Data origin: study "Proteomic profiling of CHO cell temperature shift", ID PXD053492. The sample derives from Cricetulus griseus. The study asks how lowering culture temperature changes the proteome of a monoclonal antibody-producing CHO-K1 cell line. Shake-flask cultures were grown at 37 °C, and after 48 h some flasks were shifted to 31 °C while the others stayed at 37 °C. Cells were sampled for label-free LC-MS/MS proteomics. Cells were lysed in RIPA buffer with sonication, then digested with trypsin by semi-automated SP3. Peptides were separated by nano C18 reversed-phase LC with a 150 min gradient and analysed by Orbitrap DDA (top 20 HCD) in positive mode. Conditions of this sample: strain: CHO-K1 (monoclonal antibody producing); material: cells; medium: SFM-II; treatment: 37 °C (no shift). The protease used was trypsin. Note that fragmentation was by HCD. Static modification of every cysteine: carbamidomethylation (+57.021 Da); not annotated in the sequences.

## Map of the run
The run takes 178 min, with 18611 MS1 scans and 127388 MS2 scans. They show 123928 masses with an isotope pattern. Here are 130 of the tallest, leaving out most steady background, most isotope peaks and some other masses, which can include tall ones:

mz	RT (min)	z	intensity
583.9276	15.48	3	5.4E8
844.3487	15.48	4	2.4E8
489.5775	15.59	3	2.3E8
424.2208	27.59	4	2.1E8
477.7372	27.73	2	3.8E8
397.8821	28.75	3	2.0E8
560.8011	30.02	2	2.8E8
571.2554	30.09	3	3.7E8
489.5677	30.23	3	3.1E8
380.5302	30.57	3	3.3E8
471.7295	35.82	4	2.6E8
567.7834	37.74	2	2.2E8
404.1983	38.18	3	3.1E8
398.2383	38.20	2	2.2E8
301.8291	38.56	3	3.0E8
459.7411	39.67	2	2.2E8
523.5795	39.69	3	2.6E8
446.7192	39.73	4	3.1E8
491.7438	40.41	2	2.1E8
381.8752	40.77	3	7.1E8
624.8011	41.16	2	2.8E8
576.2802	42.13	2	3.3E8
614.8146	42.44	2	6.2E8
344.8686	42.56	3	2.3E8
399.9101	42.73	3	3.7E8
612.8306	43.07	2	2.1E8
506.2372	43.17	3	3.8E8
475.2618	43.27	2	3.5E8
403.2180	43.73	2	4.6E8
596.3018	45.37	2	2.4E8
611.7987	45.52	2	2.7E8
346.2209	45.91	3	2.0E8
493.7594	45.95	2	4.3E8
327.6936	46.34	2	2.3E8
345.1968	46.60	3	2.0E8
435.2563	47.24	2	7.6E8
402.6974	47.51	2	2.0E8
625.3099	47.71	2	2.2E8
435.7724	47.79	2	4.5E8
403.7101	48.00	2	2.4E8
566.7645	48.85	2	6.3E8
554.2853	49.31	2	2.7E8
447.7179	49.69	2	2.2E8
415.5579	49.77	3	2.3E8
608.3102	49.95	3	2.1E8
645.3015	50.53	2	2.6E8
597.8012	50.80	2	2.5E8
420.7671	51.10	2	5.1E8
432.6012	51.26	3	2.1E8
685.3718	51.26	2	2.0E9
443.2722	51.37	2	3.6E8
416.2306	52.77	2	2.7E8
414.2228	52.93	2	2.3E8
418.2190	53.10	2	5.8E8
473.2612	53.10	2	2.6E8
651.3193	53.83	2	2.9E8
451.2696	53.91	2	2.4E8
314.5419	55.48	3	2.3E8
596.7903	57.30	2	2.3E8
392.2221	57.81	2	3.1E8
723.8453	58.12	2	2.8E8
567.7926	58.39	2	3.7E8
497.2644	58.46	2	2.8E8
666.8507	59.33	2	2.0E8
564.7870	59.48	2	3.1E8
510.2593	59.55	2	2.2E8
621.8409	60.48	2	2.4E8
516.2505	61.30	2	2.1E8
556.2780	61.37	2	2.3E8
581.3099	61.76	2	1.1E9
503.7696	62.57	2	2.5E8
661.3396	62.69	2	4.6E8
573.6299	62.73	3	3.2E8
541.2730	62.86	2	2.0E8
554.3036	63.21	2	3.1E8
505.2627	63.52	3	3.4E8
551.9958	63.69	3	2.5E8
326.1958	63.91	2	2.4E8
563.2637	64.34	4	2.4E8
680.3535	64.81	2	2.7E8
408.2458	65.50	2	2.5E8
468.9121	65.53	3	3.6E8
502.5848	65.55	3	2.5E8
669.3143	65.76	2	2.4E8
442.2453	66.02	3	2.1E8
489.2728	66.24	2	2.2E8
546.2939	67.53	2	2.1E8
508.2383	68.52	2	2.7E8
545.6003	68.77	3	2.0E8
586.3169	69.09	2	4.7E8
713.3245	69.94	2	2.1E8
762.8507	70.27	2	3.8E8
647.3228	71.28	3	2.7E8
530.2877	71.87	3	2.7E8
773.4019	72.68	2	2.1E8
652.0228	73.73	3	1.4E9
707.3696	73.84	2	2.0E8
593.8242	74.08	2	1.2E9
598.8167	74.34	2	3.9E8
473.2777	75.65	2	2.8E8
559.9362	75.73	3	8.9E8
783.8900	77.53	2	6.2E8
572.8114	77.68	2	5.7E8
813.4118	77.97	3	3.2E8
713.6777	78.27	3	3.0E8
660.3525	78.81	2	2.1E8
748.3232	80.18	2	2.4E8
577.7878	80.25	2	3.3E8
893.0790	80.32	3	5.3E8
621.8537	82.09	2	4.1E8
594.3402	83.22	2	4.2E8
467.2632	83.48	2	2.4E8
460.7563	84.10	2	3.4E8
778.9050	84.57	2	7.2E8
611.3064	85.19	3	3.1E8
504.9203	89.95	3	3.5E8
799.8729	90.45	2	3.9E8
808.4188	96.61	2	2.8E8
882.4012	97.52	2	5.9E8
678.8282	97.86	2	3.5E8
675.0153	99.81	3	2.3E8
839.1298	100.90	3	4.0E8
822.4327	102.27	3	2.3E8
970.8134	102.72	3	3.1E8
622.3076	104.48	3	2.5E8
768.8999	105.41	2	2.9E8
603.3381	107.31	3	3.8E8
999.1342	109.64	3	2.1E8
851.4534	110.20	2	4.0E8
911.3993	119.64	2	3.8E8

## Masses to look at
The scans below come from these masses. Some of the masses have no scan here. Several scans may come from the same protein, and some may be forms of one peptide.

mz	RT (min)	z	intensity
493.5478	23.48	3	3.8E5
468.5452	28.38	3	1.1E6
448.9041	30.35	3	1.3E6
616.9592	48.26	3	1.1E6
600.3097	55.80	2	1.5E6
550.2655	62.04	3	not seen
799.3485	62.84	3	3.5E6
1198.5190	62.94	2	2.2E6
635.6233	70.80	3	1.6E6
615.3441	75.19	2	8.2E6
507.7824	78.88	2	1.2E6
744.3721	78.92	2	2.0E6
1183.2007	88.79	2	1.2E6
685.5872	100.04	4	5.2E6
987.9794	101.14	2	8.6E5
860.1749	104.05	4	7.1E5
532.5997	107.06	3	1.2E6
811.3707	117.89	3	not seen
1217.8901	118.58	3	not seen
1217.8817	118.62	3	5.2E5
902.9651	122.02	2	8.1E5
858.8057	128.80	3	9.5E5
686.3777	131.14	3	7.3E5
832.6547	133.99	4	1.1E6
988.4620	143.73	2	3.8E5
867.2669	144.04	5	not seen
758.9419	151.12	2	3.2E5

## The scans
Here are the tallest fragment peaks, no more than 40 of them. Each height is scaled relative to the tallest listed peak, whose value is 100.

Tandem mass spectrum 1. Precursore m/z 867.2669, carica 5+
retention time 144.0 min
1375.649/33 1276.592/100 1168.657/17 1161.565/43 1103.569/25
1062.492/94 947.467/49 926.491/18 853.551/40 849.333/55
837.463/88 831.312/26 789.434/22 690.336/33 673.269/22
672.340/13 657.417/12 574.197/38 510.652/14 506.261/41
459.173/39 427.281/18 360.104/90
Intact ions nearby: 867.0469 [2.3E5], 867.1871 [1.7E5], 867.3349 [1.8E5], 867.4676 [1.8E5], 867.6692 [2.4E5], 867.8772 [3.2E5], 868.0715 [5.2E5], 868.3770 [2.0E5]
Possible identities:
- VFLSPDLEHQLQNVVQELDLEIVPPPVDPSMPVILNIGK (60%)
From: ATP-dependent RNA helicase A (Dhx9, A0A9J7G2T1), if the peptide is right
Peak annotations: y8^2+ = 427.281, y6 = 657.417, y16^2+ = 837.463, y8 = 853.551, y11 = 1168.657

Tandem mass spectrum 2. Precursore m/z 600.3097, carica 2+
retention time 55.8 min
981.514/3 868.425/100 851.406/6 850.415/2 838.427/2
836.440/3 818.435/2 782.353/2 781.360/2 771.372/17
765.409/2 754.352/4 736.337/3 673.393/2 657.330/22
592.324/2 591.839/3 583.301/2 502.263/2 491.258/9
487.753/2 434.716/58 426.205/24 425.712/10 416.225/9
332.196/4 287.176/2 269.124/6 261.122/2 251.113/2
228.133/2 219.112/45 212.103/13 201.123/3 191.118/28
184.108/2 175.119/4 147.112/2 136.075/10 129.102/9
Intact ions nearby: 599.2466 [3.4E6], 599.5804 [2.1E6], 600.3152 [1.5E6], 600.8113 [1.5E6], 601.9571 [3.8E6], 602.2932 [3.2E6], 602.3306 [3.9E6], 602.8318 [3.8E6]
Possible identities:
- AFIPNGPSPGSR (99%)
From: Phospholipase B-like (Plbd2, G3I6T1)
Peak annotations: y1 = 175.119, internal PN-CO = 184.108, a2 = 191.118, internal PN = 212.103, b2 = 219.112, internal PNG = 269.124, b3 = 332.196, y4 = 416.225, y9-H2O^2+ = 425.712, y9-NH3^2+ = 426.205, y9^2+ = 434.716, y10^2+ = 491.258, y7 = 657.330, y8-NH3 = 754.352, y8 = 771.372, y9-H2O = 850.415, y9-NH3 = 851.406, y9 = 868.425, y10 = 981.514

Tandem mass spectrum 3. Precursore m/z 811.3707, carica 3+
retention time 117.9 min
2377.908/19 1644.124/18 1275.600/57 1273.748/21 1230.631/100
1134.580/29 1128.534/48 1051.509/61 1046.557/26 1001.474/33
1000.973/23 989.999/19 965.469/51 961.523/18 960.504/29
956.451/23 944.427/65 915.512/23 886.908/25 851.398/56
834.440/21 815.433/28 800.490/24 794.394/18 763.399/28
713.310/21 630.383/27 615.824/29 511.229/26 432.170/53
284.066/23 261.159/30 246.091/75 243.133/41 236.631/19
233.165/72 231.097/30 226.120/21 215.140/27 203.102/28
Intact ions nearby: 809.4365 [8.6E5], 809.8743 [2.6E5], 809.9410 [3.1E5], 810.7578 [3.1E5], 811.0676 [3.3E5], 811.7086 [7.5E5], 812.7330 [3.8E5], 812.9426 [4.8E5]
Possible identities:
- MNWIDAPDDVFYMATEETRK (90%)
From: Metastasis associated 1 (Mta1, A0A8C2QND7)
Peak annotations: b2 = 246.091, b3 = 432.170, b6-H2O = 713.310, y6 = 763.399, y7 = 834.440, y14^2+ = 851.398, y15^2+ = 886.908, y16^2+ = 944.427, y8 = 965.469, y17^2+ = 1000.973, y17^2+ 13C = 1001.474, y9 = 1128.534, y10 = 1275.600

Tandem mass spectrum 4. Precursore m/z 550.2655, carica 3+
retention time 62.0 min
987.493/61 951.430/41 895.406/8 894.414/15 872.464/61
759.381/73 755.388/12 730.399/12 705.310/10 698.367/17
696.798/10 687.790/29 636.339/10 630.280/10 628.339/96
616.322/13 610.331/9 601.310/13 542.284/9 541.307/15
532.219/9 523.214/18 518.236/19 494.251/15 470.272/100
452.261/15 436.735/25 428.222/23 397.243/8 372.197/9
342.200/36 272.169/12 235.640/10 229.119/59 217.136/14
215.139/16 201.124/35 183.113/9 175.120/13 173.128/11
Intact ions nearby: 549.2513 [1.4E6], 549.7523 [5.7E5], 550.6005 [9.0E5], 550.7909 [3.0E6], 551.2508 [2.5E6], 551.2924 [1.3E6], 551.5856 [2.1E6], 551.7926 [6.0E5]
Possible identities:
- SQRPFYDGPMPTPR (99%)
From: WD repeat and HMG-box DNA-binding protein 1 (Wdhd1, A0A9J7J6Y6)
Peak annotations: y1 = 175.120, y4^2+ = 235.640, y2 = 272.169, b3 = 372.197, y4-H2O = 452.261, y4 = 470.272, y5 = 601.310, b5 = 616.322, b11-NH3^2+ = 630.280, y6 = 698.367, y7 = 755.388, b7 = 894.414, b8 = 951.430
Likely also present: IDLMSISGHK/2 at m/z 550.79, with b2 = 229.119, b3 = 342.200, y5 = 541.307, y6 = 628.339, y7 = 759.381, y8 = 872.464, y9 = 987.493

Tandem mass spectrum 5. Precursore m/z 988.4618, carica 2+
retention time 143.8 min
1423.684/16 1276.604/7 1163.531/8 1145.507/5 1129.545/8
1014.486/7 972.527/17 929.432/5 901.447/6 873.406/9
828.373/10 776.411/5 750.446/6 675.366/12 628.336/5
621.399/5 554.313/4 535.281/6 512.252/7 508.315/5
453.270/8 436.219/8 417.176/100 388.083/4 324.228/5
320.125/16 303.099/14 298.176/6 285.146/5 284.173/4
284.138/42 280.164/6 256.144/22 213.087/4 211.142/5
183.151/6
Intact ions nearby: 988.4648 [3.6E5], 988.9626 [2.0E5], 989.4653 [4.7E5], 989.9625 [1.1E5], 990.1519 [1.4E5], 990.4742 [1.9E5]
Possible identities:
- MGQPDLWTFSPISVPWD (90%)
From: Phospholipase B-like (Plbd2, G3I6T1)
Peak annotations: internal SPI-H2O = 280.164, internal SPI = 298.176, y2 = 320.125, y3 = 417.176, internal PDLW = 512.252, b7 = 828.373, b8 = 929.432, b10-H2O = 1145.507, b10 = 1163.531

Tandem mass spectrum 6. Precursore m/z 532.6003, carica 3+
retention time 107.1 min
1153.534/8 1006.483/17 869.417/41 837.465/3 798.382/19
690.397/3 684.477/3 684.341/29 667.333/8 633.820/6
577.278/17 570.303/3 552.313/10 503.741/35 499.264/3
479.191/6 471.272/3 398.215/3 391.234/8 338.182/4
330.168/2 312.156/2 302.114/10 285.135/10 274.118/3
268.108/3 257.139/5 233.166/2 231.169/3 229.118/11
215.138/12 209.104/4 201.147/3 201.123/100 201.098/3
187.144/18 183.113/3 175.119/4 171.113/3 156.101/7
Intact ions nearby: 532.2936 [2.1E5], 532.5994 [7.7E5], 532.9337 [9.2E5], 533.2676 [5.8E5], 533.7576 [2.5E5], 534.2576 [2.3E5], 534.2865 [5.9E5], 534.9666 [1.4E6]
Possible identities:
- DITLFHAMDTLYR (99%)
From: a variant or close relative of Metastasis associated 1 (Mta1, A0A8C2QND7)
Peak annotations: y1 = 175.119, internal IT-CO = 187.144, a2 = 201.123, internal HA = 209.104, internal IT = 215.138, b2 = 229.118, internal FH-CO = 257.139, internal FH = 285.135, b3-H2O = 312.156, b3 = 330.168, y2 = 338.182, internal TLFH = 499.264, y8^2+ = 503.741, y4 = 552.313, y9^2+ = 577.278, y10^2+ = 633.820, y5 = 667.333, y11^2+ = 684.341, y6 = 798.382, y7 = 869.417, y8 = 1006.483, y9 = 1153.534

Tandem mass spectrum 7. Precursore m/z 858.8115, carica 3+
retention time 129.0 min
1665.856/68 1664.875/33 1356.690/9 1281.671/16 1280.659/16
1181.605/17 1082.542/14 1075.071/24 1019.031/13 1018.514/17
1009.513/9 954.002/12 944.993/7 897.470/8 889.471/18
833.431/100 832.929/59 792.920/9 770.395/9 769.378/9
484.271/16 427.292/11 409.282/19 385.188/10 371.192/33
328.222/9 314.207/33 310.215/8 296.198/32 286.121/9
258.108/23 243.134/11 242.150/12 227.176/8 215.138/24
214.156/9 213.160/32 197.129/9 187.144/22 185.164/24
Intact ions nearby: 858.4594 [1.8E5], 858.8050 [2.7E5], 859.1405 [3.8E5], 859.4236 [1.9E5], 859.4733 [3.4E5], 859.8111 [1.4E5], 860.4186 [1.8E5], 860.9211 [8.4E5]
Possible identities:
- VLTILEQIPGMVVVADKTEDLYK (90%)
From: Phospholipase B-like (Plbd2, G3I6T1)
Peak annotations: a2 = 185.164, b2 = 213.160, internal PGM = 286.121, b3-H2O = 296.198, internal LTI-H2O = 310.215, b3 = 314.207, internal LTI = 328.222, internal LEQ = 371.192, internal PGMV = 385.188, b4-H2O = 409.282, b4 = 427.292, y15^2+ = 832.929, y15^2+ 13C = 833.431, y16^2+ = 889.471, y17-NH3^2+ = 944.993, y18-NH3^2+ = 1009.513, y9 = 1082.542, y10 = 1181.605, y11 = 1280.659, y11 13C = 1281.671, y15 = 1664.875

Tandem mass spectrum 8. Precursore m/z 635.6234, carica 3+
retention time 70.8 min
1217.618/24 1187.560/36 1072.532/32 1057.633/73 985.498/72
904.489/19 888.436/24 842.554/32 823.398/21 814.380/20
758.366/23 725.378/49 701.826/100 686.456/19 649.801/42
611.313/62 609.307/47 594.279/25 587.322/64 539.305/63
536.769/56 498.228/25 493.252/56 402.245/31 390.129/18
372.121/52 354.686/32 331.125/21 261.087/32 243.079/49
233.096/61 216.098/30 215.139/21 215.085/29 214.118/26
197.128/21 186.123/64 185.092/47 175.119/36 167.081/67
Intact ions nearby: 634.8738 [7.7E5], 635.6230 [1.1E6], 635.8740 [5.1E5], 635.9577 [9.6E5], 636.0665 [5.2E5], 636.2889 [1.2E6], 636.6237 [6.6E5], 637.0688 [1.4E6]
Possible identities:
- EMELSQDSPYWHQVR (99%)
From: Phospholipase B-like (Plbd2, G3I6T1)
Peak annotations: internal SP-H2O = 167.081, y1 = 175.119, internal SP = 185.092, internal SQ = 216.098, a2 = 233.096, b2-H2O = 243.079, b2 = 261.087, internal SQD = 331.125, y5-NH3^2+ = 354.686, b3-H2O = 372.121, b3 = 390.129, y3 = 402.245, y7^2+ = 493.252, y8^2+ = 536.769, y4 = 539.305, y9^2+ = 594.279, y10-NH3^2+ = 649.801, y11^2+ = 701.826, y5 = 725.378, y12^2+ = 758.366, y13-NH3^2+ = 814.380, y6 = 888.436, y7 = 985.498, y8 = 1072.532, y9 = 1187.560

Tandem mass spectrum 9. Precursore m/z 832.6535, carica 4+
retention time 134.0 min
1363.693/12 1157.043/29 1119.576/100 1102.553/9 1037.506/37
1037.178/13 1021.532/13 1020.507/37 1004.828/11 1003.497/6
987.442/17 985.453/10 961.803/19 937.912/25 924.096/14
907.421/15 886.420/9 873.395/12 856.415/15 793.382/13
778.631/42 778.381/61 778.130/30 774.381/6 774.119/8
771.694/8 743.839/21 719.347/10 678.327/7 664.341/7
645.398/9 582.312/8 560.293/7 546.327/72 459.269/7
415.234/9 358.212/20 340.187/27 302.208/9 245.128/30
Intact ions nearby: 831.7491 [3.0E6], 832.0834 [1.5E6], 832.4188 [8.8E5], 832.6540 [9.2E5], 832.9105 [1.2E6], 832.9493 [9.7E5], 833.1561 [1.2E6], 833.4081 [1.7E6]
Possible identities:
- FAPELLESKPEIVECVMEQLEHMEGNLR (99%)
From: DNA replication complex GINS protein SLD5 (I79_010104, G3HHI5)
Peak annotations: internal PEL = 340.187, y4 = 459.269, internal PELLE = 582.312, y11^2+ = 678.327, y6 = 719.347, y12^2+ = 743.839, y19^3+ = 771.694, y26^4+ = 778.130, y26^4+ 13C = 778.381, y26^4+ 13C2 = 778.631, y13^2+ = 793.382, y7 = 856.415, y14^2+ = 873.395, y22^3+ = 886.420, y23^3+ = 924.096, y15^2+ = 937.912, y24^3+ = 961.803, y8 = 985.453, y16^2+ = 987.442, y25^3+ = 1004.828, y26^3+ = 1037.178, y26^3+ 13C = 1037.506, y19^2+ = 1157.043

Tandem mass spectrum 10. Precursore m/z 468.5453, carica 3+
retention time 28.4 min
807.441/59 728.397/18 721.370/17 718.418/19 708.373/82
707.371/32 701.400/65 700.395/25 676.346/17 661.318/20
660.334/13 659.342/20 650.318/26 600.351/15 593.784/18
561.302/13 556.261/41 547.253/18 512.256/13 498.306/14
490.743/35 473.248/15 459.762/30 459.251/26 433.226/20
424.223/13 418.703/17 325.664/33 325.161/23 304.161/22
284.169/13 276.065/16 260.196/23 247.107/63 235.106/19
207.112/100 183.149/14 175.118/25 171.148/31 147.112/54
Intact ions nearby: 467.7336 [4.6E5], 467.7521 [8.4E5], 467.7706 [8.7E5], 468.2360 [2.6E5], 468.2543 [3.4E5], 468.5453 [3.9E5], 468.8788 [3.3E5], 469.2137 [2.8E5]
Possible identities:
- EYMDHTETHLK (99%)
From: DNA replication complex GINS protein SLD5 (I79_010104, G3HHI5)
Peak annotations: y1 = 147.112, y2 = 260.196, y7-H2O^2+ = 424.223, y7^2+ = 433.226, y8^2+ = 490.743, y4 = 498.306, y9-H2O^2+ = 547.253, y9^2+ = 556.261, y6 = 728.397

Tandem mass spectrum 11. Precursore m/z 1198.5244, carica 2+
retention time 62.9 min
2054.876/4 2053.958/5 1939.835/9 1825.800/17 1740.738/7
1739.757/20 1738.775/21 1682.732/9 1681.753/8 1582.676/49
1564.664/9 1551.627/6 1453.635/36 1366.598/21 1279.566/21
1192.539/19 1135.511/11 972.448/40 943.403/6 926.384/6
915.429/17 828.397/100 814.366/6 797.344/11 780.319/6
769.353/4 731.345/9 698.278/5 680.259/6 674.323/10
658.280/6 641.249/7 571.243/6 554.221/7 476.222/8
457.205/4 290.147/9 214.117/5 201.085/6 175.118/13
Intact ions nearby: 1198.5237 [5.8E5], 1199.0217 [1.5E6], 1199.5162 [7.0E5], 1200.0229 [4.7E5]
Possible identities:
- AAAENNSGVESSSGYGSPGPTWDR (99%)
From: ATP-dependent RNA helicase A (Dhx9, A0A9J7G2T1)
Peak annotations: y1 = 175.118, internal AE = 201.085, b3 = 214.117, y2 = 290.147, b5 = 457.205, y3 = 476.222, b6-NH3 = 554.221, b6 = 571.243, b7-NH3 = 641.249, b7 = 658.280, y5 = 674.323, b8-NH3 = 698.278, y6 = 731.345, b9-NH3 = 797.344, b9 = 814.366, y7 = 828.397, y8 = 915.429, b10-NH3 = 926.384, b10 = 943.403, y9 = 972.448, y10 = 1135.511, y11 = 1192.539, y12 = 1279.566, y13 = 1366.598, y14 = 1453.635, b17-NH3 = 1551.627, y15-H2O = 1564.664, y15 = 1582.676, y16 = 1681.753, y17 = 1738.775, y18 = 1825.800, y19 = 1939.835

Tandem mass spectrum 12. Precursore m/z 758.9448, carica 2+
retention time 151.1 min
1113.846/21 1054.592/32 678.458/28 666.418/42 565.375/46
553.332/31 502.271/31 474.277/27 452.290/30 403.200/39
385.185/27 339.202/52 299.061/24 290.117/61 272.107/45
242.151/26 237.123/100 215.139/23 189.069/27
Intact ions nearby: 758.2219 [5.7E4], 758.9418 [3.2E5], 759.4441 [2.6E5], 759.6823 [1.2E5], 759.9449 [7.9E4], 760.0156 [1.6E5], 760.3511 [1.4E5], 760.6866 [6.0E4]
Possible identities:
- GMTLVTPLQLLLFA (90%)
From: ATP-dependent RNA helicase A (Dhx9, A0A9J7G2T1)
Peak annotations: b2 = 189.069, internal TL = 215.139, y2 = 237.123, internal LQ = 242.151, b3-H2O = 272.107, b3 = 290.117, internal PLQ = 339.202, b4-H2O = 385.185, b4 = 403.200, a5 = 474.277, b5 = 502.271, internal PLQLLL = 678.458, b10 = 1054.592

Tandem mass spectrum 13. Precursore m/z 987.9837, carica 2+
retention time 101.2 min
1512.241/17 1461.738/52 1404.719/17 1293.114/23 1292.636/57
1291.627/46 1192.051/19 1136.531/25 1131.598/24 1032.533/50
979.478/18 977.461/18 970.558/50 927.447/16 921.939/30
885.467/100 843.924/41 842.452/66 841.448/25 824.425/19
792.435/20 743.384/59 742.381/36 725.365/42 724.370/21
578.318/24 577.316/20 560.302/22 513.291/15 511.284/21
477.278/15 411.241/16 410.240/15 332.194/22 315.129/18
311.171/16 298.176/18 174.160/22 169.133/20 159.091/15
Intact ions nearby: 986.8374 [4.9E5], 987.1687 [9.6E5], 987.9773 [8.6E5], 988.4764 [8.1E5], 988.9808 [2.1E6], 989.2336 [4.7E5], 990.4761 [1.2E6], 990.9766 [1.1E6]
Possible identities:
- SSGGPGAGLCVFPLDEVNAK (90%)
From: Plexin-B2 (Plxnb2, A0A8C2MRK5)
Peak annotations: y3 = 332.194, y5 = 560.302, y16^2+ = 843.924, y8 = 885.467, precursor-NH3^2+ = 979.478, y9 = 1032.533, y10 = 1131.598, y11 = 1291.627, y11 13C = 1292.636, y12 = 1404.719, y13 = 1461.738

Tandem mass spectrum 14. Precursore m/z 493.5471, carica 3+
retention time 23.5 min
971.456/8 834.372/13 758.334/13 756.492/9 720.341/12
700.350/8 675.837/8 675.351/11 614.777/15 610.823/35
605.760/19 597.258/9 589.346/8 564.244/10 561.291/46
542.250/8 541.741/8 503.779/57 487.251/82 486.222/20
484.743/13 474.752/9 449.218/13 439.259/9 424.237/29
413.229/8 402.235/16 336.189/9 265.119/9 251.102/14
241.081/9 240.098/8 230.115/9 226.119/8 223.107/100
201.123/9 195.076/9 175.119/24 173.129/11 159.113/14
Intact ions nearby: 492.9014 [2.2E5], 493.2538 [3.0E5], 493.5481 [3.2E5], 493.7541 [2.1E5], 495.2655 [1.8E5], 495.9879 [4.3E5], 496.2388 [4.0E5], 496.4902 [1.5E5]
Possible identities:
- SYEQHNGVDGNMK (99%)
From: Metastasis associated 1 (Mta1, A0A8C2QND7)
Peak annotations: a2 = 223.107, b2 = 251.102, y4 = 449.218, y9^2+ = 486.222, y10-NH3^2+ = 541.741, y5 = 564.244, y11-H2O^2+ = 605.760, y11^2+ = 614.777, y7 = 720.341, y8 = 834.372, y9 = 971.456

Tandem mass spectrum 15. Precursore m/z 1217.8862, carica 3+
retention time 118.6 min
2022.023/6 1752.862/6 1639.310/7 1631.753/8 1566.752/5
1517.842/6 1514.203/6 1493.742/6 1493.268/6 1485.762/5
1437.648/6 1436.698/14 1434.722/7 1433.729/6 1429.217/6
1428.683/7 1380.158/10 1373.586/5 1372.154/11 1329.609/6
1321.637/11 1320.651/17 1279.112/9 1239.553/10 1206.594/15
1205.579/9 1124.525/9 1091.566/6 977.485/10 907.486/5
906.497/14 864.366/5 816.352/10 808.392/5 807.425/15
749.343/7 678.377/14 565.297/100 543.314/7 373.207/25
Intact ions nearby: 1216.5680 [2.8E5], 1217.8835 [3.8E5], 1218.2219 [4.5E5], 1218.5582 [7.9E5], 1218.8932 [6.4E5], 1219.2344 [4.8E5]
Possible identities:
- VEKDYNDLFDGDDTNSAGDFLNDNAVEIPSFSK (90%)
From: WD repeat and HMG-box DNA-binding protein 1 (Wdhd1, A0A9J7J6Y6)
Peak annotations: y5 = 565.297, y6 = 678.377, b6 = 749.343, y7 = 807.425, b7 = 864.366, y8 = 906.497, y10 = 1091.566, b9 = 1124.525, y11 = 1206.594, b10 = 1239.553, y12 = 1320.651, b25^2+ = 1373.586, y13 = 1433.729, y13 13C = 1434.722, y16 = 1752.862

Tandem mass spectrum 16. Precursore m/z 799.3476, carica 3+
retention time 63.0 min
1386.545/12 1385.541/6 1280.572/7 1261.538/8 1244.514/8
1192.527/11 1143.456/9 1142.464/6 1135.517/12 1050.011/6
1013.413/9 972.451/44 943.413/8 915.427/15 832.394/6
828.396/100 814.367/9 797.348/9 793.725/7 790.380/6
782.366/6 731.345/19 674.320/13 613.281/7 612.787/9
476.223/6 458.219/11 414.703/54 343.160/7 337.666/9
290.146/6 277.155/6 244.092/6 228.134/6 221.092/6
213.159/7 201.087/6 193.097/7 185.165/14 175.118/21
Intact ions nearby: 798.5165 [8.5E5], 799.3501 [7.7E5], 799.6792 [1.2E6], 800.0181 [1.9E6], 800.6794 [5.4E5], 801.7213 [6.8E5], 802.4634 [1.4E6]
The same neutral mass as scan 11, in a different charge state and at about the same time. Shared peaks include that scan's y3, y5, y6, y7, y8, y9, y10 and y11.
Possible identities:
- AAAENNSGVESSSGYGSPGPTWDR (99%)
From: ATP-dependent RNA helicase A (Dhx9, A0A9J7G2T1)
Peak annotations: y1 = 175.118, internal GY-CO = 193.097, internal AE = 201.087, internal GY = 221.092, internal EN = 244.092, y2 = 290.146, y5^2+ = 337.666, b4 = 343.160, y7^2+ = 414.703, y8^2+ = 458.219, y3 = 476.223, y5 = 674.320, y6 = 731.345, b9-NH3 = 797.348, b9 = 814.367, y7 = 828.396, y8 = 915.427, b10 = 943.413, y9 = 972.451, b11-NH3 = 1013.413, y10 = 1135.517, y11 = 1192.527, b14 = 1261.538

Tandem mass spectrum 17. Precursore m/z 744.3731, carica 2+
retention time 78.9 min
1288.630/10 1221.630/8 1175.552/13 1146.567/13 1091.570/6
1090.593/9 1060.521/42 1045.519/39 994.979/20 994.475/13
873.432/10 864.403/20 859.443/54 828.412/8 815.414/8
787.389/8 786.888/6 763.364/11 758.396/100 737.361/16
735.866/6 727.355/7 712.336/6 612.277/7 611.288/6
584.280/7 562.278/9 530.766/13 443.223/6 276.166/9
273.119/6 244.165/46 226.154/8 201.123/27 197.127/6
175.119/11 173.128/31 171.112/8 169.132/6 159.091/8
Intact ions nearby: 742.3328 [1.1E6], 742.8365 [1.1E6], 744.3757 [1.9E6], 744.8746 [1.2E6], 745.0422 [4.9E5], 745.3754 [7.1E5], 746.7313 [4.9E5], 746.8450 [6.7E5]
Possible identities:
- GLGNTWTPVCNIR (99%)
From: WD repeat and HMG-box DNA-binding protein 1 (Wdhd1, A0A9J7J6Y6)
Peak annotations: imm(W) = 159.091, internal PV-CO = 169.132, b2 = 171.112, y1 = 175.119, internal PV = 197.127, internal GNT = 273.119, b5 = 443.223, y4 = 562.278, internal PVCNI = 584.280, b6-H2O = 611.288, b6-NH3 = 612.277, b7-H2O = 712.336, precursor-NH3^2+ = 735.866, y6 = 758.396, y7 = 859.443, y8 = 1045.519, y9 = 1146.567

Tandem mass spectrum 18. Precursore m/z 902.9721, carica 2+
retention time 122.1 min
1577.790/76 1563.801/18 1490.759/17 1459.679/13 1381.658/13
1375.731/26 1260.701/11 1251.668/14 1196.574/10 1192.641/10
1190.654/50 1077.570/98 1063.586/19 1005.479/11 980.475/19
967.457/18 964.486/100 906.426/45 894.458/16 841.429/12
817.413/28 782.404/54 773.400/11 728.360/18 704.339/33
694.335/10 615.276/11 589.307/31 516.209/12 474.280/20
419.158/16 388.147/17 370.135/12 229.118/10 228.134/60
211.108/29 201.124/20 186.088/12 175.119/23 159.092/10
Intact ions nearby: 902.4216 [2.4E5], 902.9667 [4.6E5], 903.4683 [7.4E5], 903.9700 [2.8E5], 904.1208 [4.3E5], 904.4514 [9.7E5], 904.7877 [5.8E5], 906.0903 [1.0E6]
Possible identities:
- VQSDGQIIFIDDWIR (90%)
From: ATP-dependent RNA helicase A (Dhx9, A0A9J7G2T1)
Peak annotations: imm(W) = 159.092, y1 = 175.119, internal GQ = 186.088, internal ID-CO = 201.124, b2-NH3 = 211.108, b2 = 228.134, internal ID = 229.118, internal QSDG = 388.147, y3 = 474.280, y4 = 589.307, b6 = 615.276, y5 = 704.339, b7 = 728.360, y6 = 817.413, precursor-NH3^2+ = 894.458, y7 = 964.486, y8 = 1077.570, y9 = 1190.654, y11 = 1375.731, y12 = 1490.759, y13 = 1577.790

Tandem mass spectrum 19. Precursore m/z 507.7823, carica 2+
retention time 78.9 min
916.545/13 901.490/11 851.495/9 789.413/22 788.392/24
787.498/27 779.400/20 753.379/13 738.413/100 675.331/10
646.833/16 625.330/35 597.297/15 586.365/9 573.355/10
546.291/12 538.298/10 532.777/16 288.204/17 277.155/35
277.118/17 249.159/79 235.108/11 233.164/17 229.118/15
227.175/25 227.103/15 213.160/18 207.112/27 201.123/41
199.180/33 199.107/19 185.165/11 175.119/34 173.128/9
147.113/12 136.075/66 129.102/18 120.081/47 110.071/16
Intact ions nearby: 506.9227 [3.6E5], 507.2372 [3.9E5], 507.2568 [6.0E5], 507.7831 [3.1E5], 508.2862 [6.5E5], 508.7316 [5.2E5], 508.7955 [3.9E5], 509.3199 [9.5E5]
Possible identities:
- YILSSYLR (99%)
From: DNA replication complex GINS protein SLD5 (I79_010104, G3HHI5)
Peak annotations: imm(Y) = 136.075, internal LS-CO = 173.128, y1 = 175.119, internal IL-CO = 199.180, internal LS = 201.123, internal IL = 227.175, a2 = 249.159, b2 = 277.155, y2 = 288.204, y4 = 538.298, b5-H2O = 546.291, y5 = 625.330, y6 = 738.413, y7 = 851.495

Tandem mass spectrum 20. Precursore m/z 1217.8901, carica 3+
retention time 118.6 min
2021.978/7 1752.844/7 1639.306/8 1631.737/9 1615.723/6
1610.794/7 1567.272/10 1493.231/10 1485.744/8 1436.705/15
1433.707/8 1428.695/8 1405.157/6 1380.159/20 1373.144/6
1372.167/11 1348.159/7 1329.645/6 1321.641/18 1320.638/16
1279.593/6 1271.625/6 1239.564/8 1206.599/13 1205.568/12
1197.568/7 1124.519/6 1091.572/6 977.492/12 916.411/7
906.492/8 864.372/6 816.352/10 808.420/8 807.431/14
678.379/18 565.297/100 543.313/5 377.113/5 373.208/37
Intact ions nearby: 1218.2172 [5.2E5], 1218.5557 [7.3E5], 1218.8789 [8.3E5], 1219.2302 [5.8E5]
Same precursor as scan 15 and at about the same time. Recurring here: scan 15's y6, y7, y8, y10, y11, y12, y13 and y16.
Possible identities:
- VEKDYNDLFDGDDTNSAGDFLNDNAVEIPSFSK (90%)
From: WD repeat and HMG-box DNA-binding protein 1 (Wdhd1, A0A9J7J6Y6)
Peak annotations: y5 = 565.297, y6 = 678.379, y7 = 807.431, b7 = 864.372, y8 = 906.492, y10 = 1091.572, b9 = 1124.519, y11 = 1206.599, b10 = 1239.564, y12 = 1320.638, y12 13C = 1321.641, y13 = 1433.707, y16 = 1752.844

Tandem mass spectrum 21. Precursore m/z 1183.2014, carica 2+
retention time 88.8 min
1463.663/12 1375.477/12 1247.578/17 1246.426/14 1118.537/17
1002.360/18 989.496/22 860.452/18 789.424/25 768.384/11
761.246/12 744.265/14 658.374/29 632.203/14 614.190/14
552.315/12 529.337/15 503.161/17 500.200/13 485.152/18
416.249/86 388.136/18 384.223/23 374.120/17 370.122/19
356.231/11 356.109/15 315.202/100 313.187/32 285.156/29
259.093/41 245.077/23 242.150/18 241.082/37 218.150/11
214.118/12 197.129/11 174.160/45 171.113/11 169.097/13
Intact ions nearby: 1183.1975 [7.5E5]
Possible identities: unknown

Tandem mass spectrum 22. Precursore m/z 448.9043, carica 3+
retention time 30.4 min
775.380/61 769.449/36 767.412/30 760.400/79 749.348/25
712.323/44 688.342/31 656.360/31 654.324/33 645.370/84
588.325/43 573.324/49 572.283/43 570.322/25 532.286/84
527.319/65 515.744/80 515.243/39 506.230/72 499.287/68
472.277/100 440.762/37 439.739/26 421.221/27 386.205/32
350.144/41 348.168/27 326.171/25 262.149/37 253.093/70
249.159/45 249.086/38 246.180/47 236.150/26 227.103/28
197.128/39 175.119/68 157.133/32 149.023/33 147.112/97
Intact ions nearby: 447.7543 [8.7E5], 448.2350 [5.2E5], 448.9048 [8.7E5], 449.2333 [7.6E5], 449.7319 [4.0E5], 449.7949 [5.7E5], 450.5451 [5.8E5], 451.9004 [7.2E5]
Possible identities:
- AKGEIASDTPEVK (99%)
From: WD repeat and HMG-box DNA-binding protein 1 (Wdhd1, A0A9J7J6Y6)
Peak annotations: y1 = 147.112, y2 = 246.180, internal PEV = 326.171, b4 = 386.205, y4 = 472.277, b5 = 499.287, b6 = 570.322, y5 = 573.324, y6 = 688.342, y7 = 775.380

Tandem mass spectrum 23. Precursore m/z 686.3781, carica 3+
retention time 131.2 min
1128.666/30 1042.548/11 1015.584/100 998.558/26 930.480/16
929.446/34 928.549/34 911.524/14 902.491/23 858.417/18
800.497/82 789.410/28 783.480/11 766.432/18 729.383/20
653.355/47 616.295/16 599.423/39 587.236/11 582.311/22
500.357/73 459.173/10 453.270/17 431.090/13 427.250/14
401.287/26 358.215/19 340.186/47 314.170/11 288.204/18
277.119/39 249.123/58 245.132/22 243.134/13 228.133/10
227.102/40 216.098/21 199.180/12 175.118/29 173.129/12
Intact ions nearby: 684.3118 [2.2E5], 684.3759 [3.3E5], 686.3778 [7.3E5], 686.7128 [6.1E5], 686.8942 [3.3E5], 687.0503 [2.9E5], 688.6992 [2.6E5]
Possible identities:
- FEPEILEAISQNSVVIIR (99%)
From: ATP-dependent RNA helicase A (Dhx9, A0A9J7G2T1)
Peak annotations: y1 = 175.118, internal SQ = 216.098, internal EP = 227.102, internal EI = 243.134, a2 = 249.123, b2 = 277.119, y2 = 288.204, internal LEA = 314.170, internal PEI = 340.186, y3 = 401.287, internal PEIL = 453.270, y4 = 500.357, internal PEILE = 582.311, y5 = 599.423, b5 = 616.295, b6 = 729.383, y7-NH3 = 783.480, y7 = 800.497, b7 = 858.417, y8-NH3 = 911.524, y8 = 928.549, b8 = 929.446, y9-NH3 = 998.558, y9 = 1015.584, b9 = 1042.548, y10 = 1128.666

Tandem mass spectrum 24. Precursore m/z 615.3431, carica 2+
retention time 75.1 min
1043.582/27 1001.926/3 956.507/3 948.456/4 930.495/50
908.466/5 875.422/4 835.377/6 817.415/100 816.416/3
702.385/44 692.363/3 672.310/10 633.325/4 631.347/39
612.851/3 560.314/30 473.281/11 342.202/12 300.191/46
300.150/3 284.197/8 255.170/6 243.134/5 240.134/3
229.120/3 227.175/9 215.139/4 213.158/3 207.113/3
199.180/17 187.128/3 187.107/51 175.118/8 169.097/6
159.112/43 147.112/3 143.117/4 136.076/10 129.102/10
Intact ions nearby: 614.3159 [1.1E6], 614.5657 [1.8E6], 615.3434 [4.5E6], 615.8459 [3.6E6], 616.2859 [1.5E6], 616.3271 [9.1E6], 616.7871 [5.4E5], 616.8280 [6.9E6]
Possible identities:
- SVLLDAASGQLR (99%)
From: Phospholipase B-like (Plbd2, G3I6T1)
Peak annotations: a2 = 159.112, b2-H2O = 169.097, y1 = 175.118, b2 = 187.107, internal LL-CO = 199.180, internal VL = 213.158, internal LL = 227.175, internal LD = 229.120, b3 = 300.191, internal LLD = 342.202, y4 = 473.281, y5 = 560.314, y6 = 631.347, y7 = 702.385, y8 = 817.415, y9 = 930.495, y10 = 1043.582

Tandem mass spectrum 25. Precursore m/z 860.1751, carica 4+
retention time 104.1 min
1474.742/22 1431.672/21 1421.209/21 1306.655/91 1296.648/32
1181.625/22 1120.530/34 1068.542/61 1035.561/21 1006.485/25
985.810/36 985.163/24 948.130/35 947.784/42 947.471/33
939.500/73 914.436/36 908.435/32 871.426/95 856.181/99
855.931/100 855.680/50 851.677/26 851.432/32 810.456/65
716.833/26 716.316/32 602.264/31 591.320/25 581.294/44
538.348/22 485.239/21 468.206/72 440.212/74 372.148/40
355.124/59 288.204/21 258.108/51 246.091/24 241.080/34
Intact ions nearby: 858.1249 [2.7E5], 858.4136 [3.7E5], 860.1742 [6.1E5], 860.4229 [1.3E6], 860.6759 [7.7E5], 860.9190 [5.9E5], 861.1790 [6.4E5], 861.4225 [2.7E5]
Possible identities:
- QENILVEPEADEQRDYVIDLEEGSQHLIR (90%)
From: DNA replication complex GINS protein SLD5 (I79_010104, G3HHI5)
Peak annotations: b2-NH3 = 241.080, b2 = 258.108, y2 = 288.204, b3-NH3 = 355.124, b3 = 372.148, b4-NH3 = 468.206, b4 = 485.239, y4 = 538.348, b5-NH3 = 581.294, y10^2+ = 591.320, y7 = 810.456, precursor-H2O^4+ = 855.680, precursor-NH3^4+ = 855.931, precursor-NH3^4+ 13C = 856.181, y22^3+ = 871.426, y23^3+ = 914.436, y8 = 939.500, y24^3+ = 947.471, y25^3+ = 985.163, b17-NH3^2+ = 1006.485, y9 = 1068.542, b19-NH3^2+ = 1120.530, y10 = 1181.625, y11 = 1296.648, y22^2+ = 1306.655

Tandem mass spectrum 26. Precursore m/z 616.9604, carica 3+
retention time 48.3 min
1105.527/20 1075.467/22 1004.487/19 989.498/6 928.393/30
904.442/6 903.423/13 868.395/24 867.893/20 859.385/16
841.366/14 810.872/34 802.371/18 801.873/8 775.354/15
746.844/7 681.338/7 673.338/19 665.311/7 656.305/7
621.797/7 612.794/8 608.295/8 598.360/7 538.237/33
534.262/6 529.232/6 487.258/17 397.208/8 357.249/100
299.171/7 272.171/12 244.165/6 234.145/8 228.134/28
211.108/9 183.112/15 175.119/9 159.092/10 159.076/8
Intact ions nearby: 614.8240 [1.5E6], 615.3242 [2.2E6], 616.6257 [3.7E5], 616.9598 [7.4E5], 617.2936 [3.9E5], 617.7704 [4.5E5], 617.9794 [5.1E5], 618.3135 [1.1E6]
Possible identities:
- LNAGYSHTTTEWSQPR at M+1 (99%)
From: WD repeat and HMG-box DNA-binding protein 1 (Wdhd1, A0A9J7J6Y6)
Peak annotations: imm(W) = 159.092, y1 = 175.119, b2-NH3 = 211.108, b2 = 228.134, y2 = 272.171, b3 = 299.171, y4 = 487.258, y10-H2O^2+ = 612.794, y10^2+ = 621.797, y11^2+ = 665.311, y5 = 673.338, y12^2+ = 746.844, y13^2+ = 775.354, y14-H2O^2+ = 801.873, y14-H2O^2+ 13C = 802.371, y14^2+ = 810.872, y15-NH3^2+ = 859.385, y15^2+ = 867.893, y15^2+ 13C = 868.395, y7 = 903.423, y8 = 1004.487, y9 = 1105.527

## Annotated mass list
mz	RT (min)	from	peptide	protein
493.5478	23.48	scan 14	SYEQHNGVDGNMK	Mta1
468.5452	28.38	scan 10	EYMDHTETHLK	DNA replication complex GINS protein SLD5 (G3HHI5)
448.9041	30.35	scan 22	AKGEIASDTPEVK	Wdhd1
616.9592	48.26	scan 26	LNAGYSHTTTEWSQPR at M+1	Wdhd1
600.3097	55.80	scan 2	AFIPNGPSPGSR	Plbd2
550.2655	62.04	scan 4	SQRPFYDGPMPTPR	Wdhd1
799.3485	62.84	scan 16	AAAENNSGVESSSGYGSPGPTWDR	Dhx9
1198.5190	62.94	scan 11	AAAENNSGVESSSGYGSPGPTWDR	Dhx9
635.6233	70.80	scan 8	EMELSQDSPYWHQVR	Plbd2
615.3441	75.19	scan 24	SVLLDAASGQLR	Plbd2
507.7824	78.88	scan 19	YILSSYLR	DNA replication complex GINS protein SLD5 (G3HHI5)
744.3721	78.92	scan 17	GLGNTWTPVCNIR	Wdhd1
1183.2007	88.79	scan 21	no label	-
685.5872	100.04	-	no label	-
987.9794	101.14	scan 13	SSGGPGAGLCVFPLDEVNAK	Plxnb2
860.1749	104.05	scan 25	QENILVEPEADEQRDYVIDLEEGSQHLIR	DNA replication complex GINS protein SLD5 (G3HHI5)
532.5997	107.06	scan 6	DITLFHAMDTLYR	a variant or close relative of Mta1
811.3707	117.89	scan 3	MNWIDAPDDVFYMATEETRK	Mta1
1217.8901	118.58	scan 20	VEKDYNDLFDGDDTNSAGDFLNDNAVEIPSFSK	Wdhd1
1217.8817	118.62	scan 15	VEKDYNDLFDGDDTNSAGDFLNDNAVEIPSFSK	Wdhd1
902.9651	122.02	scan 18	VQSDGQIIFIDDWIR	Dhx9
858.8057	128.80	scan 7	VLTILEQIPGMVVVADKTEDLYK	Plbd2
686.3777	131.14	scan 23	FEPEILEAISQNSVVIIR	Dhx9
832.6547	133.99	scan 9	FAPELLESKPEIVECVMEQLEHMEGNLR	DNA replication complex GINS protein SLD5 (G3HHI5)
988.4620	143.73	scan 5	MGQPDLWTFSPISVPWD	Plbd2
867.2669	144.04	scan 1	VFLSPDLEHQLQNVVQELDLEIVPPPVDPSMPVILNIGK (uncertain)	Dhx9, if the peptide is right
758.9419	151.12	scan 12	GMTLVTPLQLLLFA	Dhx9

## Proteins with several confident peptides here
- Scans 2, 5, 7, 8 and 24: 5 peptides of Phospholipase B-like (Plbd2, G3I6T1). These scans cover residues 59-70, 165-179, 381-415 and 569-585 of its 585 residues.
- Scans 3, 6 and 14: 3 peptides of Metastasis associated 1 (Mta1, A0A8C2QND7) or of its close relatives.
- Scans 4, 15, 17, 20, 22 and 26: 5 peptides of WD repeat and HMG-box DNA-binding protein 1 (Wdhd1, A0A9J7J6Y6). These scans cover residues 319-351, 414-427, 651-663, 838-853 and 1066-1078 of its 1123 residues.
- Scans 9, 10, 19 and 25: 4 peptides of DNA replication complex GINS protein SLD5 (I79_010104, G3HHI5). These scans cover residues 191-218, 239-246, 284-294 and 331-359 of its 375 residues.
- Scans 11, 12, 16, 18 and 23: 4 peptides of ATP-dependent RNA helicase A (Dhx9, A0A9J7G2T1). These scans cover residues 122-145, 397-414, 1062-1075 and 1079-1093 of its 1388 residues. Scan 1 may belong here too.